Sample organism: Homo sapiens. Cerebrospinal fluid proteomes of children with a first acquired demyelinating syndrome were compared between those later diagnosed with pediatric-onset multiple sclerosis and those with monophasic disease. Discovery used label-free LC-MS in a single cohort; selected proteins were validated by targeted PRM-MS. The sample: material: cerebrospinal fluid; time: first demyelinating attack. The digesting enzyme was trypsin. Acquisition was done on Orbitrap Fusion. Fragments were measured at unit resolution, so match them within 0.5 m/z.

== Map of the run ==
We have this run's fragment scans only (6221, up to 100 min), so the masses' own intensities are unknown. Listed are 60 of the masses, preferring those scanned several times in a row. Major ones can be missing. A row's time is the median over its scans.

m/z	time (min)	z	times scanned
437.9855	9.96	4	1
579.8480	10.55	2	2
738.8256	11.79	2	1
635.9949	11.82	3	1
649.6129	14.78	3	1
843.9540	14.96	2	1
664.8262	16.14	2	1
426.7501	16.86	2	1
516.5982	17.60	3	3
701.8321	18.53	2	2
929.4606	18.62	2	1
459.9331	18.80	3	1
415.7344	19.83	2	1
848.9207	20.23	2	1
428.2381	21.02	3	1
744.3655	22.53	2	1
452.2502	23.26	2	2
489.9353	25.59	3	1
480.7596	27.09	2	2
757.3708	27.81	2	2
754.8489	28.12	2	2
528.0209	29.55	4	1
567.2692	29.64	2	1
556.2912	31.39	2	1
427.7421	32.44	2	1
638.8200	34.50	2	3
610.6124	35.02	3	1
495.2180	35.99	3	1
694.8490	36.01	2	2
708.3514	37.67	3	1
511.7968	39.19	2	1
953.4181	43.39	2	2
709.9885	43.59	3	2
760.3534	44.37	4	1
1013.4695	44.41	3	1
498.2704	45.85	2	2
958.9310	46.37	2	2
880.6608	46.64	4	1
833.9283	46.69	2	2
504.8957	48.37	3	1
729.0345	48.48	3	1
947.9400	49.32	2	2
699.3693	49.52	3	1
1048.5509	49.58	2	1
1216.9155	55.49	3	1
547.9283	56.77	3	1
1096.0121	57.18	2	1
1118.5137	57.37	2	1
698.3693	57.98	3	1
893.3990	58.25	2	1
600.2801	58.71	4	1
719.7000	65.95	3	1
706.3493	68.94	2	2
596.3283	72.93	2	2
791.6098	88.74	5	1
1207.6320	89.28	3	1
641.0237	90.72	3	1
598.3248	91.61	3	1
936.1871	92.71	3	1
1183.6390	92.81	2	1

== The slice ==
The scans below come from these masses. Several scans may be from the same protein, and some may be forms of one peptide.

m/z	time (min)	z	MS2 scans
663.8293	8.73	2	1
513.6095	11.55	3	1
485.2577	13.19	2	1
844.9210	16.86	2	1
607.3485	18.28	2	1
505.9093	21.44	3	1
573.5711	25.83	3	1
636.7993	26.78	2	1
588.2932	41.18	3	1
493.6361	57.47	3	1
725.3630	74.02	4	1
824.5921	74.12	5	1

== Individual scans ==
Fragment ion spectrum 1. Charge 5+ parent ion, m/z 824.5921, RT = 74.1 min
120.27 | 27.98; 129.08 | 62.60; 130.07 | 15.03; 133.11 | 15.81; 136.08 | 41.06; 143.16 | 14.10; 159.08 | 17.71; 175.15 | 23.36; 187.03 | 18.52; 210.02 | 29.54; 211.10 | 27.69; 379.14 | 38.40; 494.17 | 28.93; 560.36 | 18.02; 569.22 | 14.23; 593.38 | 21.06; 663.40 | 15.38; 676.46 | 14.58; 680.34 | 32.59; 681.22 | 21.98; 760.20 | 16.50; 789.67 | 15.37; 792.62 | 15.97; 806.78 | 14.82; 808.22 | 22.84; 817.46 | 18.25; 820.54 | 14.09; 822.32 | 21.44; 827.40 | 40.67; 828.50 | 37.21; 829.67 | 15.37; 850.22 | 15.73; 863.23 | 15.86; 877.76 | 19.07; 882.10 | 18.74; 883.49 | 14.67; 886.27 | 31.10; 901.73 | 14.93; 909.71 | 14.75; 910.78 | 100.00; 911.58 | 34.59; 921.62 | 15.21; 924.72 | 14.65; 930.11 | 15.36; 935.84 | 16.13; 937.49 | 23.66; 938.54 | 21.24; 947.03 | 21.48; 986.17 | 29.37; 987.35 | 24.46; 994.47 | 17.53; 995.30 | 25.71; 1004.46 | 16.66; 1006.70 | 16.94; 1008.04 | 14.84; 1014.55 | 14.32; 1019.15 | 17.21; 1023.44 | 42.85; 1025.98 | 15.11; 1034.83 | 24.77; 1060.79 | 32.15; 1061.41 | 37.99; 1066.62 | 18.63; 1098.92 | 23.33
Peptide call: GESHWVDDDC[Carbamidomethyl]EEIKAAEC[Carbamidomethyl]PAGFVRPPLIIFSVDGFR
Match confidence: 99%
From: Autotaxin (ENPP2, Q13822)
Peak labels: 910.78 -> y16++; 827.40 -> y7; 379.14 -> y3; 680.34 -> y6; 1060.79 -> b28+++; 886.27 -> b15++; 494.17 -> y4; 175.15 -> y1; 593.38 -> y5; 1066.62 -> b18++; 187.03 -> b2; 159.08 -> Imm-W; 994.47 -> y18++; 663.40 -> y18+++ or y6-NH3; 569.22 -> a5

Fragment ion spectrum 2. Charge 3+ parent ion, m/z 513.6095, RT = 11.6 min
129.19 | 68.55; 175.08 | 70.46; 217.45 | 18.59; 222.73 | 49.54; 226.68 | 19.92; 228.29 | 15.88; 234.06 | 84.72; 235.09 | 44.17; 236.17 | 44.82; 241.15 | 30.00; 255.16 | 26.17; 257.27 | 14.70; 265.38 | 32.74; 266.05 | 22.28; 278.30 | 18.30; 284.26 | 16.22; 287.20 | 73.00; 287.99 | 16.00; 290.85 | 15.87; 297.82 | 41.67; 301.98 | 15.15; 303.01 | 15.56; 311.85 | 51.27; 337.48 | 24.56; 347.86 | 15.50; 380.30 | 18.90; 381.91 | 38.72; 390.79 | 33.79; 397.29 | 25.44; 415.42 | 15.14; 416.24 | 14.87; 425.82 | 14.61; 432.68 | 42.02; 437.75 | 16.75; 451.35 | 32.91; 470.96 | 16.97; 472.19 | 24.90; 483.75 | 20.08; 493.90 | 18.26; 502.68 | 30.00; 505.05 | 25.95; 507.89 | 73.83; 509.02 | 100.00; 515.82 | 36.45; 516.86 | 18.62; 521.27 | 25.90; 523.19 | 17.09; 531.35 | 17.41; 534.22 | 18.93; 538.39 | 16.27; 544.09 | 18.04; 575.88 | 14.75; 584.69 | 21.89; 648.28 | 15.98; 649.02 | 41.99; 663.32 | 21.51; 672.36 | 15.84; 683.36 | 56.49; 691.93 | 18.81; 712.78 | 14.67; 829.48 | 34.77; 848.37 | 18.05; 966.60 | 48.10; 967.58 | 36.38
Peptide call: SRGAHLASADELRR
Match confidence: 99%
From: Sushi domain-containing protein 5 (SUSD5, O60279)
Peak labels: 507.89 -> precursor-H2O+++; 287.20 -> y4++; 175.08 -> y1; 683.36 -> b13++; 311.85 -> b6++; 222.73 -> y3++; 966.60 -> b10; 432.68 -> y12+++; 515.82 -> y9++; 967.58 -> b10 isotope; 390.79 -> b8++; 584.69 -> y10++; 483.75 -> b10++; 380.30 -> y6++; 648.28 -> y12++

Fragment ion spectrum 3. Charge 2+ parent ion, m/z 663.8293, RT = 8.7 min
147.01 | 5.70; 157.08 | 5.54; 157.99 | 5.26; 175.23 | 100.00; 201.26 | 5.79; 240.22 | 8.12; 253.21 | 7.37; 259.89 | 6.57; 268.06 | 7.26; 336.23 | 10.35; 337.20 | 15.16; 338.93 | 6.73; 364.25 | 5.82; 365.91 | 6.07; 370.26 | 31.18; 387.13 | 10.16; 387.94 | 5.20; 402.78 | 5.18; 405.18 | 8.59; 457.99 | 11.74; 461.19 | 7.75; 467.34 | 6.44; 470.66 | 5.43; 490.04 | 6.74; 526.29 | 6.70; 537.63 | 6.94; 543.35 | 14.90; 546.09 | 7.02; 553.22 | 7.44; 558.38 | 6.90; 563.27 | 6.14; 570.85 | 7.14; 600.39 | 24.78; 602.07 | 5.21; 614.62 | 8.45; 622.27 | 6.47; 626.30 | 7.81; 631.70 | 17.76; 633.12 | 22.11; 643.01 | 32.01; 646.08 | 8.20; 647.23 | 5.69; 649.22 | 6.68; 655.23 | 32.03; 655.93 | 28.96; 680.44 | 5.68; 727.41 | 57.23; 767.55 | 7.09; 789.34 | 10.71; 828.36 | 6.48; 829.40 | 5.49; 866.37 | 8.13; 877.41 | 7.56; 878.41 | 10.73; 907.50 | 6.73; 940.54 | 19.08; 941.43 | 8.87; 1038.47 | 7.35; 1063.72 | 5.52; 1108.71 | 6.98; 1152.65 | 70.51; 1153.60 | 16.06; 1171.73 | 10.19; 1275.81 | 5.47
Peptide call: DEAAAAAGAGPRGGR
Match confidence: 90%
From: Intracellular hyaluronan-binding protein 4 (HABP4, Q5JVS0)
Peak labels: 175.23 -> y1; 1152.65 -> b14; 727.41 -> y8; 655.23 -> precursor-H2O++; 600.39 -> b7; 940.54 -> y11; 1153.60 -> b14 isotope; 457.99 -> b5; 387.13 -> b4; 941.43 -> y11 isotope; 1038.47 -> b12; 767.55 -> b10-H2O; 364.25 -> y8++; 157.08 -> y1-H2O

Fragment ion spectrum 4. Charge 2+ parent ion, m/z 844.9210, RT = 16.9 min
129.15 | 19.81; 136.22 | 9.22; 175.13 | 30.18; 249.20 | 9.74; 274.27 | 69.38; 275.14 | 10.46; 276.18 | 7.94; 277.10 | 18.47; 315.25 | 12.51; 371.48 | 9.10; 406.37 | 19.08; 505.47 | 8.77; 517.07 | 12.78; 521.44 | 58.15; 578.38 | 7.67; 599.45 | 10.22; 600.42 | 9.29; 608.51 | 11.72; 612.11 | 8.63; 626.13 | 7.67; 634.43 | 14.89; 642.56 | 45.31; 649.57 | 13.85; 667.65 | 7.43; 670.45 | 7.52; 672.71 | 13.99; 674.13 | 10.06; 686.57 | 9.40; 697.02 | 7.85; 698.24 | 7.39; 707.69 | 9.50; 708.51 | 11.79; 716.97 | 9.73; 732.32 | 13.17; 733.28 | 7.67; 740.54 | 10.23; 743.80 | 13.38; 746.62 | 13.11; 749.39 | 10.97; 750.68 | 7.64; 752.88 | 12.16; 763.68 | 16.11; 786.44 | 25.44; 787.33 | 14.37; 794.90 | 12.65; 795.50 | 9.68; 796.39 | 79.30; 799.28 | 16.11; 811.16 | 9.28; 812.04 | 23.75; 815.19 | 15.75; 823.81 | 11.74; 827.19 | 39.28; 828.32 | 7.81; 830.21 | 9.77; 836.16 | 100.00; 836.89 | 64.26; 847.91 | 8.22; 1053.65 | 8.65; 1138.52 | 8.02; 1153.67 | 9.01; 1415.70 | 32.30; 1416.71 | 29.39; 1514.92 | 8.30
Peptide call: YLELESSGHRNEVR
Match confidence: 98%
From: Protein kinase C-binding protein NELL2 (NELL2, Q99435)
Peak labels: 836.16 -> precursor-H2O++; 274.27 -> y2; 836.89 -> precursor-NH3++; 521.44 -> y9++; 642.56 -> y11++; 1415.70 -> b12; 175.13 -> y1; 1416.71 -> b12 isotope; 406.37 -> b3; 277.10 -> b2; 763.68 -> y13++; 708.51 -> b12++; 249.20 -> a2; 1153.67 -> y10-NH3

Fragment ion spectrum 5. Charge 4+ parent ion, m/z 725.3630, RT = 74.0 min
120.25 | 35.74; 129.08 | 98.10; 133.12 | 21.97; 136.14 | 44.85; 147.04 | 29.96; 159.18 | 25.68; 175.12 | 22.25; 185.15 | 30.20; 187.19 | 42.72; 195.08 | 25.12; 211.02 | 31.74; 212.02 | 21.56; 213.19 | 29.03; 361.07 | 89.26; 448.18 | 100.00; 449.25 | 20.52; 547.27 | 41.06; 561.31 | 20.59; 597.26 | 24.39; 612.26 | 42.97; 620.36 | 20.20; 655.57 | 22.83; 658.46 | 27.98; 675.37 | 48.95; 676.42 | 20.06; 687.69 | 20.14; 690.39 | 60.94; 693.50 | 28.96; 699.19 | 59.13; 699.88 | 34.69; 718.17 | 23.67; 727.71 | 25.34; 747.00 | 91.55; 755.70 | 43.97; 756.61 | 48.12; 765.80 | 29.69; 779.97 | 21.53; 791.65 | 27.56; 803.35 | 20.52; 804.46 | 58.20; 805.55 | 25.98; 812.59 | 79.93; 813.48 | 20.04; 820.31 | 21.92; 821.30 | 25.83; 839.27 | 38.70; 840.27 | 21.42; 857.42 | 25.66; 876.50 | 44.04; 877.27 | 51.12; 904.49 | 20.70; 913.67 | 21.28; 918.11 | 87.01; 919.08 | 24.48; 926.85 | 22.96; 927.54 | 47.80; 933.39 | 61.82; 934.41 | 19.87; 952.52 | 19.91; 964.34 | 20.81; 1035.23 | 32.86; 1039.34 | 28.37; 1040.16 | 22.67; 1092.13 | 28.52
Peptide call: ADRQALNEHFQSILQTLEEQVSGER
Match confidence: 99%
From: Amyloid beta precursor like protein 1 (APLP1, P51693)
Peak labels: 448.18 -> y4; 747.00 -> b13-H2O++; 361.07 -> y3; 918.11 -> b16-H2O++; 812.59 -> b14++; 933.39 -> y8; 699.19 -> b12++ or b18+++; 804.46 -> y7; 675.37 -> y6; 876.50 -> b15++; 755.70 -> b13++; 187.19 -> b2; 547.27 -> y5; 120.25 -> Imm-F; 805.55 -> y7 isotope; 159.18 -> a2; 926.85 -> b16++; 175.12 -> y1; 449.25 -> y4 isotope; 803.35 -> b14-H2O++; 676.42 -> y6 isotope; 934.41 -> y8 isotope

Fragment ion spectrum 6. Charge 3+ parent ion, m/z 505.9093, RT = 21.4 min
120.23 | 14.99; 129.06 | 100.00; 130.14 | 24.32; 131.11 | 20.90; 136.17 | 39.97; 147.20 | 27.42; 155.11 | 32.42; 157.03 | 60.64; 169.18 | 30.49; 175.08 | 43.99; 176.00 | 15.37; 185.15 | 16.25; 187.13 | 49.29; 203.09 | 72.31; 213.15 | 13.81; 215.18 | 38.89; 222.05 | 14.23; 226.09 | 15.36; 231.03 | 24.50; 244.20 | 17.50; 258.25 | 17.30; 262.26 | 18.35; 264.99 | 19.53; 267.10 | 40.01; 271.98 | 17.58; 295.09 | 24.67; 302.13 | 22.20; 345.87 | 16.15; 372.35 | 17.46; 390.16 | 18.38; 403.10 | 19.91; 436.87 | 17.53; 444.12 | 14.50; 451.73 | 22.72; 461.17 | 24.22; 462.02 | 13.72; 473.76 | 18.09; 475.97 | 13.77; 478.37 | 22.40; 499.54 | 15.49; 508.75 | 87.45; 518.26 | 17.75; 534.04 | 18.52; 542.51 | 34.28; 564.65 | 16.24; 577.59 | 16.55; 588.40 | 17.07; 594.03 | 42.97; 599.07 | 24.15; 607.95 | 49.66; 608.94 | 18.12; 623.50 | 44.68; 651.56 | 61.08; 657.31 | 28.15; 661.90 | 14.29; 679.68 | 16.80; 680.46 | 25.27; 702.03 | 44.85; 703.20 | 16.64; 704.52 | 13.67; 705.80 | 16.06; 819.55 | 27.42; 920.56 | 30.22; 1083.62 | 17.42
Peptide call: SDVMYTDWKKDK
Match confidence: 99%
From: Alpha-1-acid glycoprotein 2 (ORM2, P19652)
Peak labels: 129.06 -> y1-H2O; 203.09 -> b2; 607.95 -> y9++; 175.08 -> a2; 136.17 -> Imm-Y; 542.51 -> y8++; 920.56 -> y7; 657.31 -> y10++; 147.20 -> y1; 819.55 -> y6; 461.17 -> y7++; 302.13 -> b3; 390.16 -> y3; 262.26 -> y2; 518.26 -> y4; 244.20 -> y2-H2O; 372.35 -> y3-H2O; 1083.62 -> y8; 185.15 -> b2-H2O; 704.52 -> y5

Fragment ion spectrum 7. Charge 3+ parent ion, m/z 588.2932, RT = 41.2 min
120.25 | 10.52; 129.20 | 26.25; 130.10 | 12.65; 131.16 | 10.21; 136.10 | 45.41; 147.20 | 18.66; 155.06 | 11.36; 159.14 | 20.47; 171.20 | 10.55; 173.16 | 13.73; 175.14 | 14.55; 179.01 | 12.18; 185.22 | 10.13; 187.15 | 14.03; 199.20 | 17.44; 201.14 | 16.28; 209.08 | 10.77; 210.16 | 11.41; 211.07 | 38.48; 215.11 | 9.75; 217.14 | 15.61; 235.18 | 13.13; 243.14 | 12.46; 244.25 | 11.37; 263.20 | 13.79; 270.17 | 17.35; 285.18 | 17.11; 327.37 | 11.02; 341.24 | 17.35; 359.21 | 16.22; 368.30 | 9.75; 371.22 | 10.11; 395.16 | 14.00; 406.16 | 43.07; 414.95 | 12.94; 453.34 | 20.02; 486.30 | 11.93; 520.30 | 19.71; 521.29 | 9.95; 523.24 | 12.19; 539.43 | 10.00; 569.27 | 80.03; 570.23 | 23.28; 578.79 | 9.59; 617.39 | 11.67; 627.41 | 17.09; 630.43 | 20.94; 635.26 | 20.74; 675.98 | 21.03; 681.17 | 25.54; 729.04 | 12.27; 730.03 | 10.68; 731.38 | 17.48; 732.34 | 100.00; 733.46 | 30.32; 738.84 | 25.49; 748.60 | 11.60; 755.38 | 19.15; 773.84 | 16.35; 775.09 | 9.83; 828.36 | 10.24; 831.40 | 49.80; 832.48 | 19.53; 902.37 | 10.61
Peptide call: ESADTLRLELDGGQMK
Match confidence: 99%
From: Neurexin-2 (NRXN2, Q9P2S2)
Peak labels: 406.16 -> y3; 681.17 -> y12++; 630.43 -> y11++; 635.26 -> y6; 520.30 -> y5; 755.38 -> b7-H2O; 147.20 -> y1; 731.38 -> y7-NH3; 270.17 -> b3-H2O; 773.84 -> y14++; 217.14 -> b2

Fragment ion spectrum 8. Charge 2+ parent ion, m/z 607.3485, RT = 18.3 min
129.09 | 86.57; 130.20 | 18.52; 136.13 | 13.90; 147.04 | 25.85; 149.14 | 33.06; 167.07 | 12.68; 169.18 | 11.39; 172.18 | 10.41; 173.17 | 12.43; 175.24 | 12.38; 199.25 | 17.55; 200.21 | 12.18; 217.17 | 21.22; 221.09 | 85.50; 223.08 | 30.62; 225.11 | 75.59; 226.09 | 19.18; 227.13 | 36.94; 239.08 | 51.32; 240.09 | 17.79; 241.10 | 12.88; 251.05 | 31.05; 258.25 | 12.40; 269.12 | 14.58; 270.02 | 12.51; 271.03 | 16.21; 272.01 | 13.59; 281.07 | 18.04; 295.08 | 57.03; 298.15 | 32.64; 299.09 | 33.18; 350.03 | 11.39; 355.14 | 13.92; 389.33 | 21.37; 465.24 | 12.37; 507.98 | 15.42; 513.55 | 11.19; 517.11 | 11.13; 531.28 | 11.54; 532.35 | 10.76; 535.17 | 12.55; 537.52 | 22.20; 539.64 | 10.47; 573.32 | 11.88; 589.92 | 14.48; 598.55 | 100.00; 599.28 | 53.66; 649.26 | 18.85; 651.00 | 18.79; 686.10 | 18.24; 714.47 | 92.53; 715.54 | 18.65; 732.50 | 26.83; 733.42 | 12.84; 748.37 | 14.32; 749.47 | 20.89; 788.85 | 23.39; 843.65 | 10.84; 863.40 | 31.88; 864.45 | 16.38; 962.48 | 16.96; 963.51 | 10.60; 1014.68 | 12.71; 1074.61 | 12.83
Peptide call: QAATKPLDLTR
Match confidence: 95%
From: Reelin (RELN, P78509)
Peak labels: 598.55 -> precursor-H2O++; 714.47 -> y6; 299.09 -> b6++; 389.33 -> y3; 715.54 -> y6 isotope; 271.03 -> b3; 507.98 -> y9++; 355.14 -> b4-NH3; 1014.68 -> y9; 258.25 -> y2-H2O; 175.24 -> y1; 172.18 -> a2

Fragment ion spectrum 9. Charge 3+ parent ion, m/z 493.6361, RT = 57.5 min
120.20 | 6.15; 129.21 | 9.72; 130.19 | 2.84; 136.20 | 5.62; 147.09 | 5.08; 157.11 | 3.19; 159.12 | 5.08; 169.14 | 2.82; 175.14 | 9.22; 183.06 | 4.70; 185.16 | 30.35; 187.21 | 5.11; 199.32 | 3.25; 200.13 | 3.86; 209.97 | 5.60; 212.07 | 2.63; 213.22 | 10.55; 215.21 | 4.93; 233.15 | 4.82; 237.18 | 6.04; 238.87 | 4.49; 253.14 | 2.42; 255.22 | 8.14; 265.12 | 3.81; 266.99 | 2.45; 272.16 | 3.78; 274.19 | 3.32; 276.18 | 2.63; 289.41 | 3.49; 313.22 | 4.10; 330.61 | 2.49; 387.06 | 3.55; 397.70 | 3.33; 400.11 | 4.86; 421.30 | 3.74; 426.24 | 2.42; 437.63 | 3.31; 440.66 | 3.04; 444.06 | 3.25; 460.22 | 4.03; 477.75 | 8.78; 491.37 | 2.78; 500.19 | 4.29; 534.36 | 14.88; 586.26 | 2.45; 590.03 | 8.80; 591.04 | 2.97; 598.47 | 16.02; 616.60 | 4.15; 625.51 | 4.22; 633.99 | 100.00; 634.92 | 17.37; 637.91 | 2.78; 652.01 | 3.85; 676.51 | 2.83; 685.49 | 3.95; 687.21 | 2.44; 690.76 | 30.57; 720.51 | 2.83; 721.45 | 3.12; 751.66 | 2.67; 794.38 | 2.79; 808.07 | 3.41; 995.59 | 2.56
Peptide call: VLAQLLRVWGAPR
Match confidence: 99%
From: ProSAAS (PCSK1N, Q9UHG2)
Peak labels: 633.99 -> y11++; 690.76 -> y12++; 185.16 -> a2; 598.47 -> y10++; 534.36 -> y9++; 213.22 -> b2; 175.14 -> y1; 590.03 -> y10-NH3++; 477.75 -> y8++; 255.22 -> y2-NH3; 159.12 -> Imm-W; 400.11 -> y4; 685.49 -> y6; 272.16 -> y2; 421.30 -> y7++; 586.26 -> y5

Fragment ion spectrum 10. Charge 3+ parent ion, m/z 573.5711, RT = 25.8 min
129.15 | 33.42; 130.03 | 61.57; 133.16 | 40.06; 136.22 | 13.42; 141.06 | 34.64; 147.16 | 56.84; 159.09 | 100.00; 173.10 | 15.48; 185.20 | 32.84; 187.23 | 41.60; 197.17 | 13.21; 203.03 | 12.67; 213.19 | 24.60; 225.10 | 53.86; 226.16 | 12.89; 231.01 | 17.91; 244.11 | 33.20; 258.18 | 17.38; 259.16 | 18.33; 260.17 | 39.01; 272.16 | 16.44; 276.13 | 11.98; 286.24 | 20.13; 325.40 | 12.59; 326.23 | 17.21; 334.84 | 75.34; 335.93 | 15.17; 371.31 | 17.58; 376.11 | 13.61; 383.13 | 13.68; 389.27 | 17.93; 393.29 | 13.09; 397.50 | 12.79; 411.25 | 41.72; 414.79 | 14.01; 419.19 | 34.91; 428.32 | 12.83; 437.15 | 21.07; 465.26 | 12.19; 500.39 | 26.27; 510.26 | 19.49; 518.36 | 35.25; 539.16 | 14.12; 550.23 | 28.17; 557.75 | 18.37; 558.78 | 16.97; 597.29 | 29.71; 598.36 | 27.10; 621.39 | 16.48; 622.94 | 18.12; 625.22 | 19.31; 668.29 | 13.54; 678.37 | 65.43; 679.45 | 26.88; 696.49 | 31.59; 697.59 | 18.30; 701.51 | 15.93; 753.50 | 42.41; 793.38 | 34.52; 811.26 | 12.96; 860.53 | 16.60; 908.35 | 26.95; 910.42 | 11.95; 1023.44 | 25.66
Peptide call: GESHWVDDDC[Carbamidomethyl]EEIK
Match confidence: 99%
From: Autotaxin (ENPP2, Q13822)
Peak labels: 159.09 -> Imm-W; 678.37 -> y5; 147.16 -> y1; 411.25 -> b4; 187.23 -> b2; 260.17 -> y2; 518.36 -> y4; 793.38 -> y6; 129.15 -> y1-H2O; 696.49 -> b6; 597.29 -> b5; 908.35 -> y7; 679.45 -> y5 isotope; 1023.44 -> y8; 697.59 -> b6 isotope; 389.27 -> y3; 371.31 -> y3-H2O; 393.29 -> b4-H2O; 397.50 -> y6++ or b7-H2O++

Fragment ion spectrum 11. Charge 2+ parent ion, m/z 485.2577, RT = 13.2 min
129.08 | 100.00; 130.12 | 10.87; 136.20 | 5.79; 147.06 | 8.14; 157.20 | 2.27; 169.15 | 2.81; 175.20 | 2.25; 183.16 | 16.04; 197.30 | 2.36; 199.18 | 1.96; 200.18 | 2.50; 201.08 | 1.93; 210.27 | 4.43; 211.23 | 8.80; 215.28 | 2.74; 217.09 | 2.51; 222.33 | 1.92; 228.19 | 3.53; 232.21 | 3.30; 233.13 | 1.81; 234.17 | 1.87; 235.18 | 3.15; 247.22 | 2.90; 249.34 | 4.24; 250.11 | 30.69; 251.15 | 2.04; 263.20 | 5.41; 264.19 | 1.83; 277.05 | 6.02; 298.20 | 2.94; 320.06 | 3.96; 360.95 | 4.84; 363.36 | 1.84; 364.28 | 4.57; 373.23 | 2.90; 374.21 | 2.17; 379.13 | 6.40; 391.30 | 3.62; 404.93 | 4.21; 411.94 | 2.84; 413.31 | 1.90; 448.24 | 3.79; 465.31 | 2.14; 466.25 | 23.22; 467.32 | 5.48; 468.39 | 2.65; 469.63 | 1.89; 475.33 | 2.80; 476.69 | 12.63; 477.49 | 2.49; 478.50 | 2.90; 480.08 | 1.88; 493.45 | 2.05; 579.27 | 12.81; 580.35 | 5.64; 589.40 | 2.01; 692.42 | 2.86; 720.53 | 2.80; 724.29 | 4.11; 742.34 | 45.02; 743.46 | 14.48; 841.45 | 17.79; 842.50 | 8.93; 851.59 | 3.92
Peptide call: KVYLSECK
Match confidence: 99%
From: Plasminogen (PLG, P00747)
Peak labels: 129.08 -> y1-H2O; 742.34 -> y6; 250.11 -> y2; 466.25 -> y4; 841.45 -> y7; 743.46 -> y6 isotope; 579.27 -> y5; 842.50 -> y7 isotope; 211.23 -> b2-NH3; 147.06 -> y1; 379.13 -> y3; 136.20 -> Imm-Y; 580.35 -> y5 isotope; 467.32 -> y4 isotope; 724.29 -> y6-H2O; 448.24 -> y4-H2O; 391.30 -> b3; 228.19 -> b2; 373.23 -> b3-H2O; 692.42 -> a6; 720.53 -> b6; 200.18 -> a2

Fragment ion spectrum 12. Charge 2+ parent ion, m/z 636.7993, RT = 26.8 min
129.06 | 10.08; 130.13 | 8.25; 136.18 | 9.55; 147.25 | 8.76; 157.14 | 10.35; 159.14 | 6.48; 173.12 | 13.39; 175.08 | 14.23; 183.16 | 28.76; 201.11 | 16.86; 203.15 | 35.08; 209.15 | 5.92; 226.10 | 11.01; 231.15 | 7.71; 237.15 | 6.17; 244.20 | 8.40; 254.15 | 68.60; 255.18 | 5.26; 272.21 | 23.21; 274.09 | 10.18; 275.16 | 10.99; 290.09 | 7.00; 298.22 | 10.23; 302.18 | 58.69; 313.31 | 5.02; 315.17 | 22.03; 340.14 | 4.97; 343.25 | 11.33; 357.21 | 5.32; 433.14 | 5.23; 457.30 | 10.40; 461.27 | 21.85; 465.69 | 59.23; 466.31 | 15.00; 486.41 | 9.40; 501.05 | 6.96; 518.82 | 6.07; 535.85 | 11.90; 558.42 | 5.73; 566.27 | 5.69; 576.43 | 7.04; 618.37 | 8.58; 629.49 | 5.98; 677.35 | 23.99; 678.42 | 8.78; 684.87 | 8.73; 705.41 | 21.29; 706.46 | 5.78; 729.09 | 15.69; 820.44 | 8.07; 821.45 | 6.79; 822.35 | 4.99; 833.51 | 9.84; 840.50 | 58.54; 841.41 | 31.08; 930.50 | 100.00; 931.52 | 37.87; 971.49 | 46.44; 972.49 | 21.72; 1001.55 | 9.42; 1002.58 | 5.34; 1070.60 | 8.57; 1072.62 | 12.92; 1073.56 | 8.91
Against scan 6, the neutral mass is about 243.12 Da lighter. Recurring here: scan 6's b2, b3 and y1. Moved by the same mass: that scan's y4 to 275.16 (y2 here), y5 to 461.27 (y3 here), y6 to 576.43 (y4 here), y7 to 677.35 (y5 here), y8 to 840.50 (y6 here).
Peptide call: SDVMYTDWKK
Match confidence: 99%
From: Alpha-1-acid glycoprotein 2 (ORM2, P19652)
Peak labels: 302.18 -> b3; 840.50 -> y6; 971.49 -> y7; 203.15 -> b2; 841.41 -> y6 isotope; 677.35 -> y5; 461.27 -> y3; 972.49 -> y7 isotope; 175.08 -> a2; 535.85 -> y8++; 275.16 -> y2; 274.09 -> a3; 129.06 -> y1-H2O; 136.18 -> Imm-Y; 486.41 -> y7++; 678.42 -> y5 isotope; 147.25 -> y1; 1070.60 -> y8; 576.43 -> y4; 159.14 -> Imm-W; 558.42 -> y4-H2O; 433.14 -> b4

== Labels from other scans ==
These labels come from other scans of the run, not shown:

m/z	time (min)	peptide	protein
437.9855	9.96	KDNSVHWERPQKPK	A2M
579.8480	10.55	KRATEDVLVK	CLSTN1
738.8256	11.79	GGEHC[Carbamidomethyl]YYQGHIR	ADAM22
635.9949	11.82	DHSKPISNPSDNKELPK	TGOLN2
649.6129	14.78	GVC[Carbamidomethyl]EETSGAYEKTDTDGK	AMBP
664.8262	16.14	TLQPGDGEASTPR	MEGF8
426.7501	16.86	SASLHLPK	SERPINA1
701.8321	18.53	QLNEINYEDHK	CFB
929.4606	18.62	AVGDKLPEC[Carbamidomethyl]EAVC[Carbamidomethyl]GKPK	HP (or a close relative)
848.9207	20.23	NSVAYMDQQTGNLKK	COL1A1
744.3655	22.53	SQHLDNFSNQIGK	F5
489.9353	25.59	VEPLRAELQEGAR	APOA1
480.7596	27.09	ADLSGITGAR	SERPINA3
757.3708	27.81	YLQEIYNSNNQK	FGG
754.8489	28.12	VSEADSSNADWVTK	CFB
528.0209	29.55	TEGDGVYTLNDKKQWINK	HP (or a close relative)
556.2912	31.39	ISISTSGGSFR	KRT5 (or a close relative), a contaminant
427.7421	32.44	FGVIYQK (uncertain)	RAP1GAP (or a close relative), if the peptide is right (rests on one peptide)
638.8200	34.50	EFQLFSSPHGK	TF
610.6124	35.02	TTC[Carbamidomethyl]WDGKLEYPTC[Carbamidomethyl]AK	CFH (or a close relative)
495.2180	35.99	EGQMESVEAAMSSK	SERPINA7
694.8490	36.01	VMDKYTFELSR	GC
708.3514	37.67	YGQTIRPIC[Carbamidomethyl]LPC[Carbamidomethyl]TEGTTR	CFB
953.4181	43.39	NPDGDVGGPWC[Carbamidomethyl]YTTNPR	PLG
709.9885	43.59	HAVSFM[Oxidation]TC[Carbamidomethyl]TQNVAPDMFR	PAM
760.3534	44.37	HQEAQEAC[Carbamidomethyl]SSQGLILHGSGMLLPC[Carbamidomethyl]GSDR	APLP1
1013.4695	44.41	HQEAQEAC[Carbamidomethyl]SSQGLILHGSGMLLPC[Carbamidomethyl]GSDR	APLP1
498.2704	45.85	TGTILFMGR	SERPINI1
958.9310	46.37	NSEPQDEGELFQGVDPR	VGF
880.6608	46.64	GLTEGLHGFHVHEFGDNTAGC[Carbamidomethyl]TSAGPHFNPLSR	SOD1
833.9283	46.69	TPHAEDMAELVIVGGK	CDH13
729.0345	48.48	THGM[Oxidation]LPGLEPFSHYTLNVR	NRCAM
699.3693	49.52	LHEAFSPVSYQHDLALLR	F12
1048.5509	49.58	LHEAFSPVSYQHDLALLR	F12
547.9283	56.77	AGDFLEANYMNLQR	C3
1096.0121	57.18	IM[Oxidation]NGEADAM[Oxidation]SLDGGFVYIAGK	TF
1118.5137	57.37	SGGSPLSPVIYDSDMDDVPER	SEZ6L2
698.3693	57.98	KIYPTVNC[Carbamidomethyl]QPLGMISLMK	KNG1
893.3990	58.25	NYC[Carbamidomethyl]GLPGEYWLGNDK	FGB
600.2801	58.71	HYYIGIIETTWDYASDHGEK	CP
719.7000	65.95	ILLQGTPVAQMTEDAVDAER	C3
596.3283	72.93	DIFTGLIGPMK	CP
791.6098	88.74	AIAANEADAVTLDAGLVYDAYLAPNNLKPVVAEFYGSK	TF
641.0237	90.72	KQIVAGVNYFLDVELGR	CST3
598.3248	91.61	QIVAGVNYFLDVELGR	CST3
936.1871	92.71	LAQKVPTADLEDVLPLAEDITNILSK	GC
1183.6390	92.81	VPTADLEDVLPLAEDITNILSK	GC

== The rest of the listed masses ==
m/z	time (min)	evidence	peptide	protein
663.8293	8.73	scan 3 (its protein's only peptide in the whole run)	DEAAAAAGAGPRGGR	HABP4 (rests on one peptide)
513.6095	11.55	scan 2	SRGAHLASADELRR	SUSD5
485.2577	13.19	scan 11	KVYLSECK	PLG
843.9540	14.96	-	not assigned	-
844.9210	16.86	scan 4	YLELESSGHRNEVR	NELL2
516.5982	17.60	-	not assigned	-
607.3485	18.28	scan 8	QAATKPLDLTR	RELN
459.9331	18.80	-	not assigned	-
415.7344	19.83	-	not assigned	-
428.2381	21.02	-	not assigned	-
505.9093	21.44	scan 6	SDVMYTDWKKDK	ORM2
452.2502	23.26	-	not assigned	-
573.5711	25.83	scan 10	GESHWVDDDC[Carbamidomethyl]EEIK	ENPP2
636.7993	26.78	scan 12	SDVMYTDWKK	ORM2
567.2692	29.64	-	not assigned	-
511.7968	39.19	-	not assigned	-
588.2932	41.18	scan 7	ESADTLRLELDGGQMK	NRXN2
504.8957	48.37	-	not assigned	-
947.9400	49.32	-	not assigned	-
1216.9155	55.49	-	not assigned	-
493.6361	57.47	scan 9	VLAQLLRVWGAPR	PCSK1N
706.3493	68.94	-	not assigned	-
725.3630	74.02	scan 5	ADRQALNEHFQSILQTLEEQVSGER	APLP1
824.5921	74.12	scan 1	GESHWVDDDC[Carbamidomethyl]EEIKAAEC[Carbamidomethyl]PAGFVRPPLIIFSVDGFR	ENPP2
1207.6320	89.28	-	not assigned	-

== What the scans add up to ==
- Scans 1 and 10: 2 peptides of Autotaxin (ENPP2, Q13822). These scans cover residues 140-175 of its 863 residues.
- Scans 6 and 12: 2 peptides of Alpha-1-acid glycoprotein 2 (ORM2, P19652). These scans cover residues 171-182 of its 201 residues.